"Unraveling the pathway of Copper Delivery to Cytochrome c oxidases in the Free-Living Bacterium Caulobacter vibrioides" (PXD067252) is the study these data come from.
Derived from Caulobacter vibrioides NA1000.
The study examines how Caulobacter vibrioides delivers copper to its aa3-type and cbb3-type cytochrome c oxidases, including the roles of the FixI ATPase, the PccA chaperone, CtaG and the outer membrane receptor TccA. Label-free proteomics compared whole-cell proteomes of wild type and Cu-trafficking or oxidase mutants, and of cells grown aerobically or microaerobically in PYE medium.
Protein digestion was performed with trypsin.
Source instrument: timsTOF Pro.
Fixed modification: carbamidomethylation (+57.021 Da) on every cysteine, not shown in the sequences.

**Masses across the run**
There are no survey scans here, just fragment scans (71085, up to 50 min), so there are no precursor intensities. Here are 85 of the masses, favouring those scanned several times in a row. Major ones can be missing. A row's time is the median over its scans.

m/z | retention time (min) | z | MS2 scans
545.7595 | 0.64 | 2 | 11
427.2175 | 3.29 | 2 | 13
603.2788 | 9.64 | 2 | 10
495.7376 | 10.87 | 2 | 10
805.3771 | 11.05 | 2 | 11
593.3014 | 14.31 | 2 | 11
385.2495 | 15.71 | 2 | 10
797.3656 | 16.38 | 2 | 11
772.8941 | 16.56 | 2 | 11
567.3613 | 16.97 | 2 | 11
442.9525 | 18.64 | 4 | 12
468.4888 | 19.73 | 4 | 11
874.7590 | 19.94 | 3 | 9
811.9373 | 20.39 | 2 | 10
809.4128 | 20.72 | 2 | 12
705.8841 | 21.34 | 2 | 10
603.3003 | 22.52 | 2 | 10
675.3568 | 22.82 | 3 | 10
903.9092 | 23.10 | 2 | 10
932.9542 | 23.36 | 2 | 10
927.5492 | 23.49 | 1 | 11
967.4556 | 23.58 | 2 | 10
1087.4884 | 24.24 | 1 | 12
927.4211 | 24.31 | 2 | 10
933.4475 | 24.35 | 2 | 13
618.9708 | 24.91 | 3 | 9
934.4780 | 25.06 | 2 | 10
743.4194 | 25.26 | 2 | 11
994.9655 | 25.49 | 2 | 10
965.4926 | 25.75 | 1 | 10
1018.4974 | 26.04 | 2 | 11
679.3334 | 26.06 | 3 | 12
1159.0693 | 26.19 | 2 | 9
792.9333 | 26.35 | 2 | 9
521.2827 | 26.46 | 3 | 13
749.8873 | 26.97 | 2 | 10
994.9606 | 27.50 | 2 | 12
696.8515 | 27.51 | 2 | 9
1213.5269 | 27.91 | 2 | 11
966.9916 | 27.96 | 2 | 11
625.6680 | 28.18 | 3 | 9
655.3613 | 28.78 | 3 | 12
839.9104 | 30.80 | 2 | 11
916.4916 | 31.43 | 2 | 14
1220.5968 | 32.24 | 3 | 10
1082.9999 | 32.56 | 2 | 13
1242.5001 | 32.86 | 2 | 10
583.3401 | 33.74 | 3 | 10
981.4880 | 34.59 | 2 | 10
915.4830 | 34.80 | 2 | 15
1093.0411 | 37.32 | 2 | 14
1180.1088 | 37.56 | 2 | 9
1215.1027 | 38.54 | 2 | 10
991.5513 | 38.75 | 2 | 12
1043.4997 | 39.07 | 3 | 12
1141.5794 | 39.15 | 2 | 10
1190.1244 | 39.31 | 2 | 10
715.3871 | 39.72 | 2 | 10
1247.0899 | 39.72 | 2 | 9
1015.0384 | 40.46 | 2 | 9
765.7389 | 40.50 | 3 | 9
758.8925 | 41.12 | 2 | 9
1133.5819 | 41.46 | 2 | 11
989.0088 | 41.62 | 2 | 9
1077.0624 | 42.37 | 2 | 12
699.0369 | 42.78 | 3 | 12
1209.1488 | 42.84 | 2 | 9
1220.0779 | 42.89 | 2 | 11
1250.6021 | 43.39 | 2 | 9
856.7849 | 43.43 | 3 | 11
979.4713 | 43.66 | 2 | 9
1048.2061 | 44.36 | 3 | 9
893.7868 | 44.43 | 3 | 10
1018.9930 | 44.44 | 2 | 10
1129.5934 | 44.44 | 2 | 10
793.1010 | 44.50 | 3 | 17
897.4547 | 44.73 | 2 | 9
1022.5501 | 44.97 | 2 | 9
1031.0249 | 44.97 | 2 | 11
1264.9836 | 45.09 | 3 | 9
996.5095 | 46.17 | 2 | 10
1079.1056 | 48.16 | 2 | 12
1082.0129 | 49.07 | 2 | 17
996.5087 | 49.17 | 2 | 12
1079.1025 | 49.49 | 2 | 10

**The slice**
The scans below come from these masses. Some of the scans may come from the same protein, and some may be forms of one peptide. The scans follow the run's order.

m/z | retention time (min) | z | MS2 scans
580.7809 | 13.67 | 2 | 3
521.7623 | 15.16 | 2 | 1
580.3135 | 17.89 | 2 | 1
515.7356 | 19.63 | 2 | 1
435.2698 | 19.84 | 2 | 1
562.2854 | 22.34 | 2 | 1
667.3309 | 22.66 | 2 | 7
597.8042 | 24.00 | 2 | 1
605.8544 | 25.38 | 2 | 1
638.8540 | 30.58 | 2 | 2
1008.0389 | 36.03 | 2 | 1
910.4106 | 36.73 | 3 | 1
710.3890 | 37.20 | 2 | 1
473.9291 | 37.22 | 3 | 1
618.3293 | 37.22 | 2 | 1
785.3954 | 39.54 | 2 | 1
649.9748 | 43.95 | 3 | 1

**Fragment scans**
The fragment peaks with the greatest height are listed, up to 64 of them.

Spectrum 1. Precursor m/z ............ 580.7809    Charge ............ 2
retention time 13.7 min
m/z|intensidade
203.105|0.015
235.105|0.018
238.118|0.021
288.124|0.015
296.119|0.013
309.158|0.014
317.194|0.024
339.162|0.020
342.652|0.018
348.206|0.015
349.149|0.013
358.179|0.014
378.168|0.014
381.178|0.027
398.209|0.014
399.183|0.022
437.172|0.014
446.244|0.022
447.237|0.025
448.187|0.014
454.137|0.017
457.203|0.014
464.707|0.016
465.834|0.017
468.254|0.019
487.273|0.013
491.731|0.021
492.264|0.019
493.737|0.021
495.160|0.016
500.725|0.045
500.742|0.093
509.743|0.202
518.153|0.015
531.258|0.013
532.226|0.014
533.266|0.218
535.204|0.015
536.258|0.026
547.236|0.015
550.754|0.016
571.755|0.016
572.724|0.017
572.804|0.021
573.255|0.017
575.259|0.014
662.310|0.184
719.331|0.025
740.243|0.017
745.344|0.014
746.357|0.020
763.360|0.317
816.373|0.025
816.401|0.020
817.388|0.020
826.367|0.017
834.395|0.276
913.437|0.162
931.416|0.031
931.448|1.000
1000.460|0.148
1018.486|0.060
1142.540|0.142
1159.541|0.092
Likeliest peptide: AASPATESEAAR
Confidence: secure
Competing matches: n/a
Fragment assignments: 931.448 [y9], 763.360 [y7], 834.395 [y8], 533.266 [y5], 509.743 [y10++], 662.310 [y6], 913.437 [y9-H2O], 1000.460 [y10-H2O], 500.742 [y10-H2O++], 1018.486 [y10], 536.258 [y11-H2O++], 816.373 [y8-H2O], 317.194 [y3], 826.367 [b9-H2O], 745.344 [y7-H2O], 309.158 [b4-H2O], 398.209 [b5]

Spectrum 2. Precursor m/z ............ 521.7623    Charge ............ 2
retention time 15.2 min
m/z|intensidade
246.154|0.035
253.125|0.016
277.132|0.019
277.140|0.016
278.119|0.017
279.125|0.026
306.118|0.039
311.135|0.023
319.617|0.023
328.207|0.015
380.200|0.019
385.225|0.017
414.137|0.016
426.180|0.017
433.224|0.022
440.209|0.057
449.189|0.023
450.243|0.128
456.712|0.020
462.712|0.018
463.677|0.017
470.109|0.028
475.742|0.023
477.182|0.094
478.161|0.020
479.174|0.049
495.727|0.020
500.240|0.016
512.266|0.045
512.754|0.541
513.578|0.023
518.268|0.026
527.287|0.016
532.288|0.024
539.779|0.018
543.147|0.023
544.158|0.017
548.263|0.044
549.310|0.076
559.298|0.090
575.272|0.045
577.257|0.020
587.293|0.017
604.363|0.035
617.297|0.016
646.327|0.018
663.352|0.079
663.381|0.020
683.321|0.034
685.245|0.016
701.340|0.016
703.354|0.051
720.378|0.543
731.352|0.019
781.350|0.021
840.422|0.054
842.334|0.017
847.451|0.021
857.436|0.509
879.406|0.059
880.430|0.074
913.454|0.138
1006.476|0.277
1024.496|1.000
Likeliest peptide: QGHGNVGFAR
Confidence: secure
Competing matches: n/a
Fragment assignments: 720.378 [y7], 512.754 [p-H2O++], 857.436 [y8], 450.243 [y4], 477.182 [b5-NH3], 663.352 [y6], 549.310 [y5], 703.354 [y7-NH3], 306.118 [b3-NH3], 246.154 [y2], 532.288 [y5-NH3], 646.327 [y6-NH3]

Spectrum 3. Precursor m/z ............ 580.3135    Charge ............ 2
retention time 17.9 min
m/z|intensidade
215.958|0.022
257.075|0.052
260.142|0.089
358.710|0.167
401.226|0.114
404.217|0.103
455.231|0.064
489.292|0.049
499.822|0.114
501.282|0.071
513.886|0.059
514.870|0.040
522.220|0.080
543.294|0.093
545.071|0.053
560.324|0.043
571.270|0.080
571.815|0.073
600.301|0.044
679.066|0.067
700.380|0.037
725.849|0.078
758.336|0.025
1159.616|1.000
Likeliest peptide: TGGLDGVAGTRR
Confidence: probable
Competing matches: n/a
Fragment assignments: 1159.616 [p], 358.710 [y7++], 543.294 [y5-NH3], 501.282 [y10++], 489.292 [y4], 600.301 [b7], 560.324 [y5]

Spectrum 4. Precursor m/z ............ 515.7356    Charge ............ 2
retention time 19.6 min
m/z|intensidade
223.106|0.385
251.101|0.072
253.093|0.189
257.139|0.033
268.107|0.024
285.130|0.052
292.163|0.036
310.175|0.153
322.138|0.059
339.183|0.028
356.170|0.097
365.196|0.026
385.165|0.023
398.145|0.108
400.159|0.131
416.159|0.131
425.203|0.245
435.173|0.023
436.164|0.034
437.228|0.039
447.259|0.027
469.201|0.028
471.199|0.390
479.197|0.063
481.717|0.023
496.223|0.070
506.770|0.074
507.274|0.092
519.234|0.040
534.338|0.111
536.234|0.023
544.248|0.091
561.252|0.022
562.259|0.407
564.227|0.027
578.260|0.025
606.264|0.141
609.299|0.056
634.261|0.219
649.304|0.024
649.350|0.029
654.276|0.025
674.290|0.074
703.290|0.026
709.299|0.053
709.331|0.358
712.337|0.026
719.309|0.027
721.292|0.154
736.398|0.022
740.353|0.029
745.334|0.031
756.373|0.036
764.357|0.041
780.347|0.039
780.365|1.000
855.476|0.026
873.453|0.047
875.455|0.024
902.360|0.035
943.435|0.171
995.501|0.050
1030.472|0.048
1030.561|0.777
Likeliest peptide: SYAFHDYK
Confidence: secure
Competing matches: n/a
Fragment assignments: 780.365 [y6], 562.259 [y4], 471.199 [internal-AFHD], 223.106 [a2], 709.331 [y5], 425.203 [y3], 253.093 [internal-HD], 943.435 [y7], 721.292 [b6], 310.175 [y2], 606.264 [b5], 400.159 [internal-FHD], 356.170 [internal-AFH], 544.248 [y4-H2O], 251.101 [b2], 322.138 [b3], 519.234 [internal-YAFH], 292.163 [y2-H2O], 469.201 [b4]

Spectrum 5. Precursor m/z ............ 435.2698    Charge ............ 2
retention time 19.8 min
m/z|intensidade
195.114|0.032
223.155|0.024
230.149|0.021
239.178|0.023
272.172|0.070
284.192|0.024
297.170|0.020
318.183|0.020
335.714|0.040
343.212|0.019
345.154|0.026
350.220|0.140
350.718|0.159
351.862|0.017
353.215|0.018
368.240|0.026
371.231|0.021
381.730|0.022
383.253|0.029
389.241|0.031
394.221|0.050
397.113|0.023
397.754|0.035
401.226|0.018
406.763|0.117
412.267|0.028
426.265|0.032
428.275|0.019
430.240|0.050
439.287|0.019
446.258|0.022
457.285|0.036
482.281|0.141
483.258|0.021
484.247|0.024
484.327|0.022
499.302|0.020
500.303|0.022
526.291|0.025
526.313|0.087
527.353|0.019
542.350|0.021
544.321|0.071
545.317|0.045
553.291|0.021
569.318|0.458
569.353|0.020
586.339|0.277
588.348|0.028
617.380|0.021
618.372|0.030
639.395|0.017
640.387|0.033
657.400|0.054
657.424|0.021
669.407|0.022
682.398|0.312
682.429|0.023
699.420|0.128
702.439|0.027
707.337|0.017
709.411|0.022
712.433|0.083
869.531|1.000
Likeliest peptide: GLLSARPR
Confidence: probable
Competing matches: VALSARPR (outside chance)
Another sequence also explains some of the peaks.
Fragment assignments (top candidate): 869.531 [p], 569.318 [y5-NH3], 682.398 [y6-NH3], 586.339 [y5], 482.281 [y4-NH3], 350.220 [y6++], 699.420 [y6], 406.763 [y7++], 272.172 [y2], 397.754 [y7-H2O++], 426.265 [p-H2O++], 284.192 [b3], 371.231 [b4], 499.302 [y4], 428.275 [y3], 353.215 [b4-H2O]

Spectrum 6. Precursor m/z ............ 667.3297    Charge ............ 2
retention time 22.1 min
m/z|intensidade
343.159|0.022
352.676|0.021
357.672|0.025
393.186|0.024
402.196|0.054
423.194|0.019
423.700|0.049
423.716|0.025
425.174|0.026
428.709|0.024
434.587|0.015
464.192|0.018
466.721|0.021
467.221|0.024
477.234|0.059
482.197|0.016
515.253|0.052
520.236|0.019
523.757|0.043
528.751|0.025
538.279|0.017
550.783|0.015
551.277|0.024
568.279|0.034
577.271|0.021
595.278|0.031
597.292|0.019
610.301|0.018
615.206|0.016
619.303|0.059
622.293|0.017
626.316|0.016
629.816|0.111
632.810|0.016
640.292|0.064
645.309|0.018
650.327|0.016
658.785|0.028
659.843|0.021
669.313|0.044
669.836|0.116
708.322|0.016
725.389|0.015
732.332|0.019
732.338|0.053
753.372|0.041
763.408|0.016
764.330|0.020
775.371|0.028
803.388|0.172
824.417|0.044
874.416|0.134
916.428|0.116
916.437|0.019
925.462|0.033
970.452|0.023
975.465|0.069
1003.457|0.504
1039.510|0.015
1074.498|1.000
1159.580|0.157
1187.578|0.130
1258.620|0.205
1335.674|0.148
Likeliest peptide: ASHEGIHAAEAIAG
Confidence: secure
Competing matches: n/a
Fragment assignments: 1074.498 [b11], 1003.457 [b10], 1258.620 [b13], 803.388 [b8], 1159.580 [a12], 874.416 [b9], 1187.578 [b12], 629.816 [b13++], 975.465 [a10], 402.196 [b8++], 732.338 [b7], 595.278 [b6], 425.174 [b4], 528.751 [b11-H2O++], 357.672 [b7-H2O++], 428.709 [b9-H2O++], 393.186 [b8-H2O++], 343.159 [internal-AAEA], 577.271 [b6-H2O], 464.192 [b5-H2O], 482.197 [b5]

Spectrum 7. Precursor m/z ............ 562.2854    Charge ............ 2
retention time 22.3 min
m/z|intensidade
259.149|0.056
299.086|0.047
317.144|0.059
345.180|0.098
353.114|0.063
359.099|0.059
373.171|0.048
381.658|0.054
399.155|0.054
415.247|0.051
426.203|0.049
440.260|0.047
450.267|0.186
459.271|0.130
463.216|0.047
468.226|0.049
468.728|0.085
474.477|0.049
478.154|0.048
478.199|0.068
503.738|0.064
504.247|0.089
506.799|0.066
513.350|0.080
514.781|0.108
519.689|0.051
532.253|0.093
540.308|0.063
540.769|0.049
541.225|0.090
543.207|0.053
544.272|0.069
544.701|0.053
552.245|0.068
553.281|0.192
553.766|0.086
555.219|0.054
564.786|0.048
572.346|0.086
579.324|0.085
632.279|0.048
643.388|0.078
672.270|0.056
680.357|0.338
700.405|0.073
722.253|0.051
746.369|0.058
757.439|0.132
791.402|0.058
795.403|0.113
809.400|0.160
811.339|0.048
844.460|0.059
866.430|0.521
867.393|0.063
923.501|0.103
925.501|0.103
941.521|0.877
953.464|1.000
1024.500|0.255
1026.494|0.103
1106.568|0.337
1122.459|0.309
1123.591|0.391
Likeliest peptide: VASGETEGFVK
Confidence: secure
Competing matches: n/a
Fragment assignments: 953.464 [y9], 866.430 [y8], 680.357 [y6], 1024.500 [y10], 553.281 [p-H2O++], 450.267 [y4], 809.400 [y7], 504.247 [y10-NH3++], 553.766 [p-NH3++], 468.728 [y9-NH3++], 579.324 [y5], 503.738 [y10-H2O++], 791.402 [y7-H2O], 426.203 [b5-H2O], 468.226 [y9-H2O++]

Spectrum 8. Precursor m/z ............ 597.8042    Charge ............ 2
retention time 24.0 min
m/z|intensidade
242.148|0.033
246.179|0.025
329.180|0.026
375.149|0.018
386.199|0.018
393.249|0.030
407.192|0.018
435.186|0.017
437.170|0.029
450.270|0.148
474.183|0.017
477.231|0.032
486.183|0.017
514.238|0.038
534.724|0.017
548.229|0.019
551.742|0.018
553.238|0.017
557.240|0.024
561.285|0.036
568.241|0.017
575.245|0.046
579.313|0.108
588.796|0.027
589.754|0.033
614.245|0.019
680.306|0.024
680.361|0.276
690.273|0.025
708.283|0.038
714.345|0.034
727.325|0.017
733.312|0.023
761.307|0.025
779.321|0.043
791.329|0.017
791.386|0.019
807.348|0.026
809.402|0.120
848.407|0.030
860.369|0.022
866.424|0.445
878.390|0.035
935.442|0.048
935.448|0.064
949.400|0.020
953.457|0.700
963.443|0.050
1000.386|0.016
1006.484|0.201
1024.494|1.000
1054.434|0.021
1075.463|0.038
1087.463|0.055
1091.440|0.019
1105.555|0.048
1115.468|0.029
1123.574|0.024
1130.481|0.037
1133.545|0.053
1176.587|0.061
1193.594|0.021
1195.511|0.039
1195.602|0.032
Against scan 7, this peptide measures about 71.04 Da heavier. Shared peaks include that scan's y4, y5, y6, y7, y8, y9 and y10.
Likeliest peptide: AVASGETEGFVK
Confidence: secure
Competing matches: n/a
Fragment assignments: 1024.494 [y10], 953.457 [y9], 866.424 [y8], 680.361 [y6], 1006.484 [y10-H2O], 450.270 [y4], 809.402 [y7], 579.313 [y5], 935.448 [y9-H2O], 1105.555 [y11-H2O], 242.148 [b3], 477.231 [y9++], 848.407 [y8-H2O], 393.249 [y3], 588.796 [p-H2O++], 329.180 [b4], 246.179 [y2], 1123.574 [y11], 791.386 [y7-H2O], 386.199 [b5], 375.149 [internal-SGET], 435.186 [internal-TEGF], 727.325 [b8-H2O]

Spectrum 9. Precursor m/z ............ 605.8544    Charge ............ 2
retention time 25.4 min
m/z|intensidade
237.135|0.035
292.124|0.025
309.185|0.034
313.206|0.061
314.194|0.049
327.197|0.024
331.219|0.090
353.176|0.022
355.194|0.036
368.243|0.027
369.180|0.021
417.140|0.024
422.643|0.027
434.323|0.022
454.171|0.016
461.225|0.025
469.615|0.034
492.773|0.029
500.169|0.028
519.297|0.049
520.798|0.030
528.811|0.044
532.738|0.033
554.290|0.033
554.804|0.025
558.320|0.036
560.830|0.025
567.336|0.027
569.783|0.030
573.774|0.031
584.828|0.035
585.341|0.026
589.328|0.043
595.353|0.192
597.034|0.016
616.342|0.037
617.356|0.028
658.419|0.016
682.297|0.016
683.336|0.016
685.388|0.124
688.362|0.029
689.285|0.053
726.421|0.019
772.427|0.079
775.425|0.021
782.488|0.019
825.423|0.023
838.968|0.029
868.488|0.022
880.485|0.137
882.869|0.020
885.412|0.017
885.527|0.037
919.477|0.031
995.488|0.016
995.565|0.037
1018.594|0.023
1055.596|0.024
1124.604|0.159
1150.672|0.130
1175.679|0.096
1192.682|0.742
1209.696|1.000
Likeliest peptide: RPILDLGDRR
Confidence: uncertain
Competing matches: n/a
Fragment assignments: 595.353 [b5], 880.485 [b8], 331.219 [y2], 314.194 [y2-NH3], 519.297 [y9-NH3++], 616.342 [y5], 237.135 [b2-NH3], 1018.594 [b9-H2O]

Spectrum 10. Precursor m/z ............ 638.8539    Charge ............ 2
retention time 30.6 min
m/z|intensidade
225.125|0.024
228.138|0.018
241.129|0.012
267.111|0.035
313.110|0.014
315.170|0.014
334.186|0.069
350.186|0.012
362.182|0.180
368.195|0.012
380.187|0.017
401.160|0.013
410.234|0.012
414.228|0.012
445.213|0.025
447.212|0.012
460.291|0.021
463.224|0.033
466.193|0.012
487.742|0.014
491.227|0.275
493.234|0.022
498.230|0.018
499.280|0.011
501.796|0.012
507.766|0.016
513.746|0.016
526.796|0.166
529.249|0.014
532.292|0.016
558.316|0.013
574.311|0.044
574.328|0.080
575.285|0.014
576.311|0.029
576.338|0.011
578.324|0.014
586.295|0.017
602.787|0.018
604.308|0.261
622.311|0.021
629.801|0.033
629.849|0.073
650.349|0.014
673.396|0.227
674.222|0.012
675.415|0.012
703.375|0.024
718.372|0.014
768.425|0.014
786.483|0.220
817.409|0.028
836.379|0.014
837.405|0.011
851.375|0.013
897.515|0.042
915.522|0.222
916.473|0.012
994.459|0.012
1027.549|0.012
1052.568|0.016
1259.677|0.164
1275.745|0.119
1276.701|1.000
Likeliest peptide: (pyro)-ELHELVNTALR
Confidence: favoured
Competing matches: n/a
Fragment assignments: 1276.701 [p], 491.227 [b4], 604.308 [b5], 673.396 [y6], 915.522 [y8], 786.483 [y7], 362.182 [b3], 526.796 [y9++], 574.328 [y5], 629.849 [p-H2O++], 334.186 [a3], 897.515 [y8-H2O], 576.311 [a5], 817.409 [b7], 703.375 [b6], 225.125 [b2], 460.291 [y4], 586.295 [b5-H2O], 1052.568 [y9]

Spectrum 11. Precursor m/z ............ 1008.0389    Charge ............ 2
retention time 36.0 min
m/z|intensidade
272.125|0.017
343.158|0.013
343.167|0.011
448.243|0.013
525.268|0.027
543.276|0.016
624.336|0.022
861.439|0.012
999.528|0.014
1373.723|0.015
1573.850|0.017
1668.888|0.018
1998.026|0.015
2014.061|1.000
Likeliest peptide: DGVAVTVEAGGKIEQLTAEK
Confidence: probable
Competing matches: n/a
Fragment assignments: 525.268 [b6-H2O], 624.336 [b7-H2O], 1668.888 [b17], 1573.850 [y15], 272.125 [b3], 543.276 [b6], 1373.723 [y13], 999.528 [p-NH3++], 448.243 [y4], 343.158 [b4]

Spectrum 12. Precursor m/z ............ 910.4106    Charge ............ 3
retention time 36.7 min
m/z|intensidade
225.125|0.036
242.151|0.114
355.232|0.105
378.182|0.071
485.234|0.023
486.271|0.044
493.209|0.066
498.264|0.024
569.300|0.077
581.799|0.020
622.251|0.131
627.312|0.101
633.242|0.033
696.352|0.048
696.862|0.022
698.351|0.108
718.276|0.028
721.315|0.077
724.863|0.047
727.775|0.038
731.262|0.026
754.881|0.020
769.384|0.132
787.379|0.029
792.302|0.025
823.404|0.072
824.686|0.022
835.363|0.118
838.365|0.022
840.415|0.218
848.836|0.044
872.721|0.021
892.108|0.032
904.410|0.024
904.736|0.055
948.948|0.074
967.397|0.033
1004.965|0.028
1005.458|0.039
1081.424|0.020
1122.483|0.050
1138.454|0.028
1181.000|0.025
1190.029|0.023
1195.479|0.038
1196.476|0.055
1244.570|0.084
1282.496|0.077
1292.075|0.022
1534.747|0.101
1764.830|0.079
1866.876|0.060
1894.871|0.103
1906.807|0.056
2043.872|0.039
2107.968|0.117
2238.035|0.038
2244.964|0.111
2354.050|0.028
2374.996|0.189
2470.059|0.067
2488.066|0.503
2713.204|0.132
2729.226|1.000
Likeliest peptide: LQIMAEHPLLEDGSGGDMNVEDCAK
Confidence: secure
Competing matches: n/a
Fragment assignments: 2729.226 [p], 2488.066 [y23], 2374.996 [y22], 622.251 [y5], 835.363 [y7], 2107.968 [b20], 242.151 [b2], 355.232 [b3], 1894.871 [b18], 1534.747 [b14], 1282.496 [y12], 721.315 [y6], 823.404 [b7], 378.182 [y3], 2470.059 [y23-H2O], 493.209 [y4], 1866.876 [a18], 1906.807 [y18], 904.736 [p-NH3+++], 1196.476 [y11 isotope], 1122.483 [y21++], 848.836 [y16++], 486.271 [b4], 1005.458 [b19++ isotope], 2043.872 [y19], 727.775 [y14++], 1195.479 [y11], 225.125 [b2-NH3], 633.242 [y12-NH3++], 787.379 [b15-H2O++], 1004.965 [b19++], 1138.454 [y10], 792.302 [y15++], 904.410 [p-H2O+++], 1292.075 [b24++], 872.721 [y24+++], 1081.424 [y9]

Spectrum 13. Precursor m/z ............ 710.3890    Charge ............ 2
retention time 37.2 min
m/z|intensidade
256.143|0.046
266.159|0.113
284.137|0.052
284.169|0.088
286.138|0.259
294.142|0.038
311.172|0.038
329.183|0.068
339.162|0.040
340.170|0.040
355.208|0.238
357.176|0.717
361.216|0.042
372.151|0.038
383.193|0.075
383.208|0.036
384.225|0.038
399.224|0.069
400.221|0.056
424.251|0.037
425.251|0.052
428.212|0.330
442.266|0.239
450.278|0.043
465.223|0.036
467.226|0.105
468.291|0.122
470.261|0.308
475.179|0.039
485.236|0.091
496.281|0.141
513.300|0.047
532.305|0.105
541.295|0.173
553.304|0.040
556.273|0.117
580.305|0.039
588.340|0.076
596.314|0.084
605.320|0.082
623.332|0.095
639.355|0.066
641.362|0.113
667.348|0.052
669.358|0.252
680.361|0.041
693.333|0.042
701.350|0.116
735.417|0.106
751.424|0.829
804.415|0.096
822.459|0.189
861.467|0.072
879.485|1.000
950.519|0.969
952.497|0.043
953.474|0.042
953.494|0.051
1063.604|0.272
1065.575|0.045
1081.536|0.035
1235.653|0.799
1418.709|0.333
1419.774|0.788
Likeliest peptide: AIGDIAGAPWLAHK
Confidence: secure
Competing matches: n/a
Fragment assignments: 879.485 [y8], 950.519 [y9], 751.424 [y6], 1235.653 [y12], 1419.774 [p], 357.176 [b4], 470.261 [b5], 1063.604 [y10], 286.138 [internal-IGD], 669.358 [b8], 442.266 [a5], 355.208 [y3], 822.459 [y7], 541.295 [b6], 468.291 [y4], 266.159 [y2-H2O], 641.362 [a8], 532.305 [y10++], 284.169 [y2], 605.320 [internal-PWLAH], 399.224 [internal-IGDI], 329.183 [a4], 284.137 [internal-PW], 953.494 [b10 isotope], 513.300 [a6], 256.143 [internal-PW-CO], 1065.575 [b11], 952.497 [b10], 339.162 [b4-H2O], 580.305 [b7-H2O]

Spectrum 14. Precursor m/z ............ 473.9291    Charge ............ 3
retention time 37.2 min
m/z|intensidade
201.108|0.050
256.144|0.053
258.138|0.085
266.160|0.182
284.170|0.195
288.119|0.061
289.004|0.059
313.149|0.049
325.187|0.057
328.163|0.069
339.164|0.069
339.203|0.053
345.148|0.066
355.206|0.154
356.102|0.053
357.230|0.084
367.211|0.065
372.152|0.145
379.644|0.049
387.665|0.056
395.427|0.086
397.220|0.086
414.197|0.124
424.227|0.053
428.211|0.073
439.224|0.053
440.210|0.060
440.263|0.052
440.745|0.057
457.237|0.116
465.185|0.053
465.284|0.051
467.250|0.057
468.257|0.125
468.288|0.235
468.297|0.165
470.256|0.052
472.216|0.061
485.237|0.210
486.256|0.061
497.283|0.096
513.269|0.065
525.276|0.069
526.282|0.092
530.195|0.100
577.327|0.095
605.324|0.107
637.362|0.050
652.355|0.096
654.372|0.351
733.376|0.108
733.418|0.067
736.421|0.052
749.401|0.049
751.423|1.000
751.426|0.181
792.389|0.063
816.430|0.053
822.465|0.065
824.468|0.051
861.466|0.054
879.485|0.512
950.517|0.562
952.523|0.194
Same neutral mass as scan 13, in a different charge state and at about the same time. Recurring here: scan 13's b5, y2, y3, y4, y6, y7, y8 and y9.
Likeliest peptide: AIGDIAGAPWLAHK
Confidence: secure
Competing matches: n/a
Fragment assignments: 950.517 [y9], 879.485 [y8], 654.372 [y5], 284.170 [y2], 266.160 [y2-H2O], 751.426 [y6], 468.297 [y4], 355.206 [y3], 468.257 [p-NH3+++], 339.164 [b4-H2O], 822.465 [y7], 467.250 [y9-NH3++], 470.256 [b5]

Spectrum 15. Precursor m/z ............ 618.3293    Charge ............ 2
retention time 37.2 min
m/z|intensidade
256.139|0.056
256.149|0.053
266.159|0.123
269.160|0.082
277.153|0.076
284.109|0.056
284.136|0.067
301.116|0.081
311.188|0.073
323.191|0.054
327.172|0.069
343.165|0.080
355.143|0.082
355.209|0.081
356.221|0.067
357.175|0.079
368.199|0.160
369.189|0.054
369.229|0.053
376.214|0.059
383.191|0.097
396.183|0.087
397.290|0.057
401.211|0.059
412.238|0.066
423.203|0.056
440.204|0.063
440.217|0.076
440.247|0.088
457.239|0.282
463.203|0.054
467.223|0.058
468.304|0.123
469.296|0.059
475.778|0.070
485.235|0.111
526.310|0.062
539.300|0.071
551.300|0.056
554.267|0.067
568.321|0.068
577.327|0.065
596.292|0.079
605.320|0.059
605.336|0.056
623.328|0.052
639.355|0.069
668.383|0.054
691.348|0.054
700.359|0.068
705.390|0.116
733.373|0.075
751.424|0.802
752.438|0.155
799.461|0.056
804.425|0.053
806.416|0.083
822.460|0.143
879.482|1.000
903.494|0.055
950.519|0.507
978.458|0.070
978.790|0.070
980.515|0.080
Against scan 13, this peptide measures about 184.12 Da lighter. Shared peaks include scan 13's y3, y6, y7, y8 and y9. Moved by the same mass, divided by the ion's charge: that scan's b6 to 357.175 (b4 here), b8 to 485.235 (b6 here), y10++ to 440.247 (y8++ here).
Likeliest peptide: GDIAGAPWLAHK
Confidence: probable
Competing matches: n/a
Fragment assignments: 879.482 [y8], 751.424 [y6], 950.519 [y9], 457.239 [a6], 822.460 [y7], 266.159 [y2-H2O], 485.235 [b6], 440.247 [y8++], 396.183 [b5-H2O], 355.209 [y3], 357.175 [b4], 376.214 [y6++], 605.320 [internal-PWLAH], 467.223 [b6-H2O]

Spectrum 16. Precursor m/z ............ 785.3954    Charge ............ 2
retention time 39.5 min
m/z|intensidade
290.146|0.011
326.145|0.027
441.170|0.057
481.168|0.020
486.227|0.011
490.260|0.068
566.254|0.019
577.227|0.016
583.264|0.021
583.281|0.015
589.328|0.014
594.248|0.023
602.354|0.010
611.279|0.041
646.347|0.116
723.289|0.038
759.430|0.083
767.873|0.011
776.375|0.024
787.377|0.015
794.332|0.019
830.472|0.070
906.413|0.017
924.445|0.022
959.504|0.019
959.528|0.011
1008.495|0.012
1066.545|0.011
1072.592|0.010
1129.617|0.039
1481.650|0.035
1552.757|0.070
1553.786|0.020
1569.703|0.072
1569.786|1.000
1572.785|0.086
Likeliest peptide: PNNDGLEALGVSLDR
Confidence: secure
Competing matches: n/a
Fragment assignments: 1569.786 [p], 646.347 [y6], 759.430 [y7], 830.472 [y8], 490.260 [y4], 441.170 [b4], 611.279 [b6], 1129.617 [y11], 723.289 [b7-NH3], 326.145 [b3], 594.248 [b6-NH3], 924.445 [b9], 481.168 [b5-NH3], 794.332 [b8-NH3], 959.504 [y9], 583.281 [a6], 589.328 [y5], 290.146 [y2], 1072.592 [y10]

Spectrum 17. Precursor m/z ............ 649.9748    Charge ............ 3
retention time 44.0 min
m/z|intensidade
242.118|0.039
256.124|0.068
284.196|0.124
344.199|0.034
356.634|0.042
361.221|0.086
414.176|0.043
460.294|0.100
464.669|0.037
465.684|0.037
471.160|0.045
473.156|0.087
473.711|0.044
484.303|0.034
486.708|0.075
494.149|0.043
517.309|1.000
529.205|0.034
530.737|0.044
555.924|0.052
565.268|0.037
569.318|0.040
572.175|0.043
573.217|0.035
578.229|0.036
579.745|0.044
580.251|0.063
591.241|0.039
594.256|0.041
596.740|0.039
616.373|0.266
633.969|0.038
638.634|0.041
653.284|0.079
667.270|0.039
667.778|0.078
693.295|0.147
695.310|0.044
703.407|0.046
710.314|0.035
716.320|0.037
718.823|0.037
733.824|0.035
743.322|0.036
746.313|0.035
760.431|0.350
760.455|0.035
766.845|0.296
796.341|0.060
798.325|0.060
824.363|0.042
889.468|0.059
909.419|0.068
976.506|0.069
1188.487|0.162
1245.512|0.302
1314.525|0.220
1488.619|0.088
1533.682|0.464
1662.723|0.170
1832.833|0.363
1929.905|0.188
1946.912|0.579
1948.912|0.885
Likeliest peptide: no peptide assigned

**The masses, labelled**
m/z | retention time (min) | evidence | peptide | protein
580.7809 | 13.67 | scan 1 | AASPATESEAAR | GntR-family transcriptional regulator (A0A0H3C5M5)
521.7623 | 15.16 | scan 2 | QGHGNVGFAR | Rhamnosyl transferase (A0A0H3C6Z5)
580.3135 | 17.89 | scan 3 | TGGLDGVAGTRR | MarR-family transcriptional regulator (A0A0H3CC21)
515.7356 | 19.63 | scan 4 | SYAFHDYK | Spx/MgsR-related protein (A0A0H3CA40)
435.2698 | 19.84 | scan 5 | GLLSARPR | GntR-family transcriptional regulator (A0A0H3C5M5)
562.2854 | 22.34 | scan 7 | VASGETEGFVK | Dihydrolipoyl dehydrogenase (A0A0H3C955)
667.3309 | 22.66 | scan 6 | ASHEGIHAAEAIAG | Dihydrolipoyl dehydrogenase (A0A0H3C955)
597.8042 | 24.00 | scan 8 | AVASGETEGFVK | Dihydrolipoyl dehydrogenase (A0A0H3C955)
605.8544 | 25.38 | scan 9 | RPILDLGDRR (uncertain) | Spx/MgsR-related protein (A0A0H3CA40), if the peptide is right
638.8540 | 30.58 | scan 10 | (pyro)-ELHELVNTALR (uncertain) | GntR-family transcriptional regulator (A0A0H3C5M5), if the peptide is right
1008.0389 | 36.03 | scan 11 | DGVAVTVEAGGKIEQLTAEK | Dihydrolipoyl dehydrogenase (A0A0H3C955)
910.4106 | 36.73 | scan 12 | LQIMAEHPLLEDGSGGDMNVEDCAK | rimP
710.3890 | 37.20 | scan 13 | AIGDIAGAPWLAHK | Dihydrolipoyl dehydrogenase (A0A0H3C955)
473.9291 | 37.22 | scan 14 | AIGDIAGAPWLAHK | Dihydrolipoyl dehydrogenase (A0A0H3C955)
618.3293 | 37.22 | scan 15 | GDIAGAPWLAHK | Dihydrolipoyl dehydrogenase (A0A0H3C955)
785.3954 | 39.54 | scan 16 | PNNDGLEALGVSLDR | Dihydrolipoyl dehydrogenase (A0A0H3C955)
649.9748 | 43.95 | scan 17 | unassigned | -

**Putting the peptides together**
- Scans 1 and 5: 2 peptides of GntR-family transcriptional regulator (CCNA_00824, A0A0H3C5M5). These scans cover residues 59-66 and 228-239 of its 242 residues. Scan 10 may belong here too.
- Scans 6, 7, 8, 11, 13, 14, 15 and 16: 7 peptides of Dihydrolipoyl dehydrogenase (CCNA_01805, A0A0H3C955). These scans cover residues 250-269, 278-292, 310-337 and 387-398 of its 466 residues.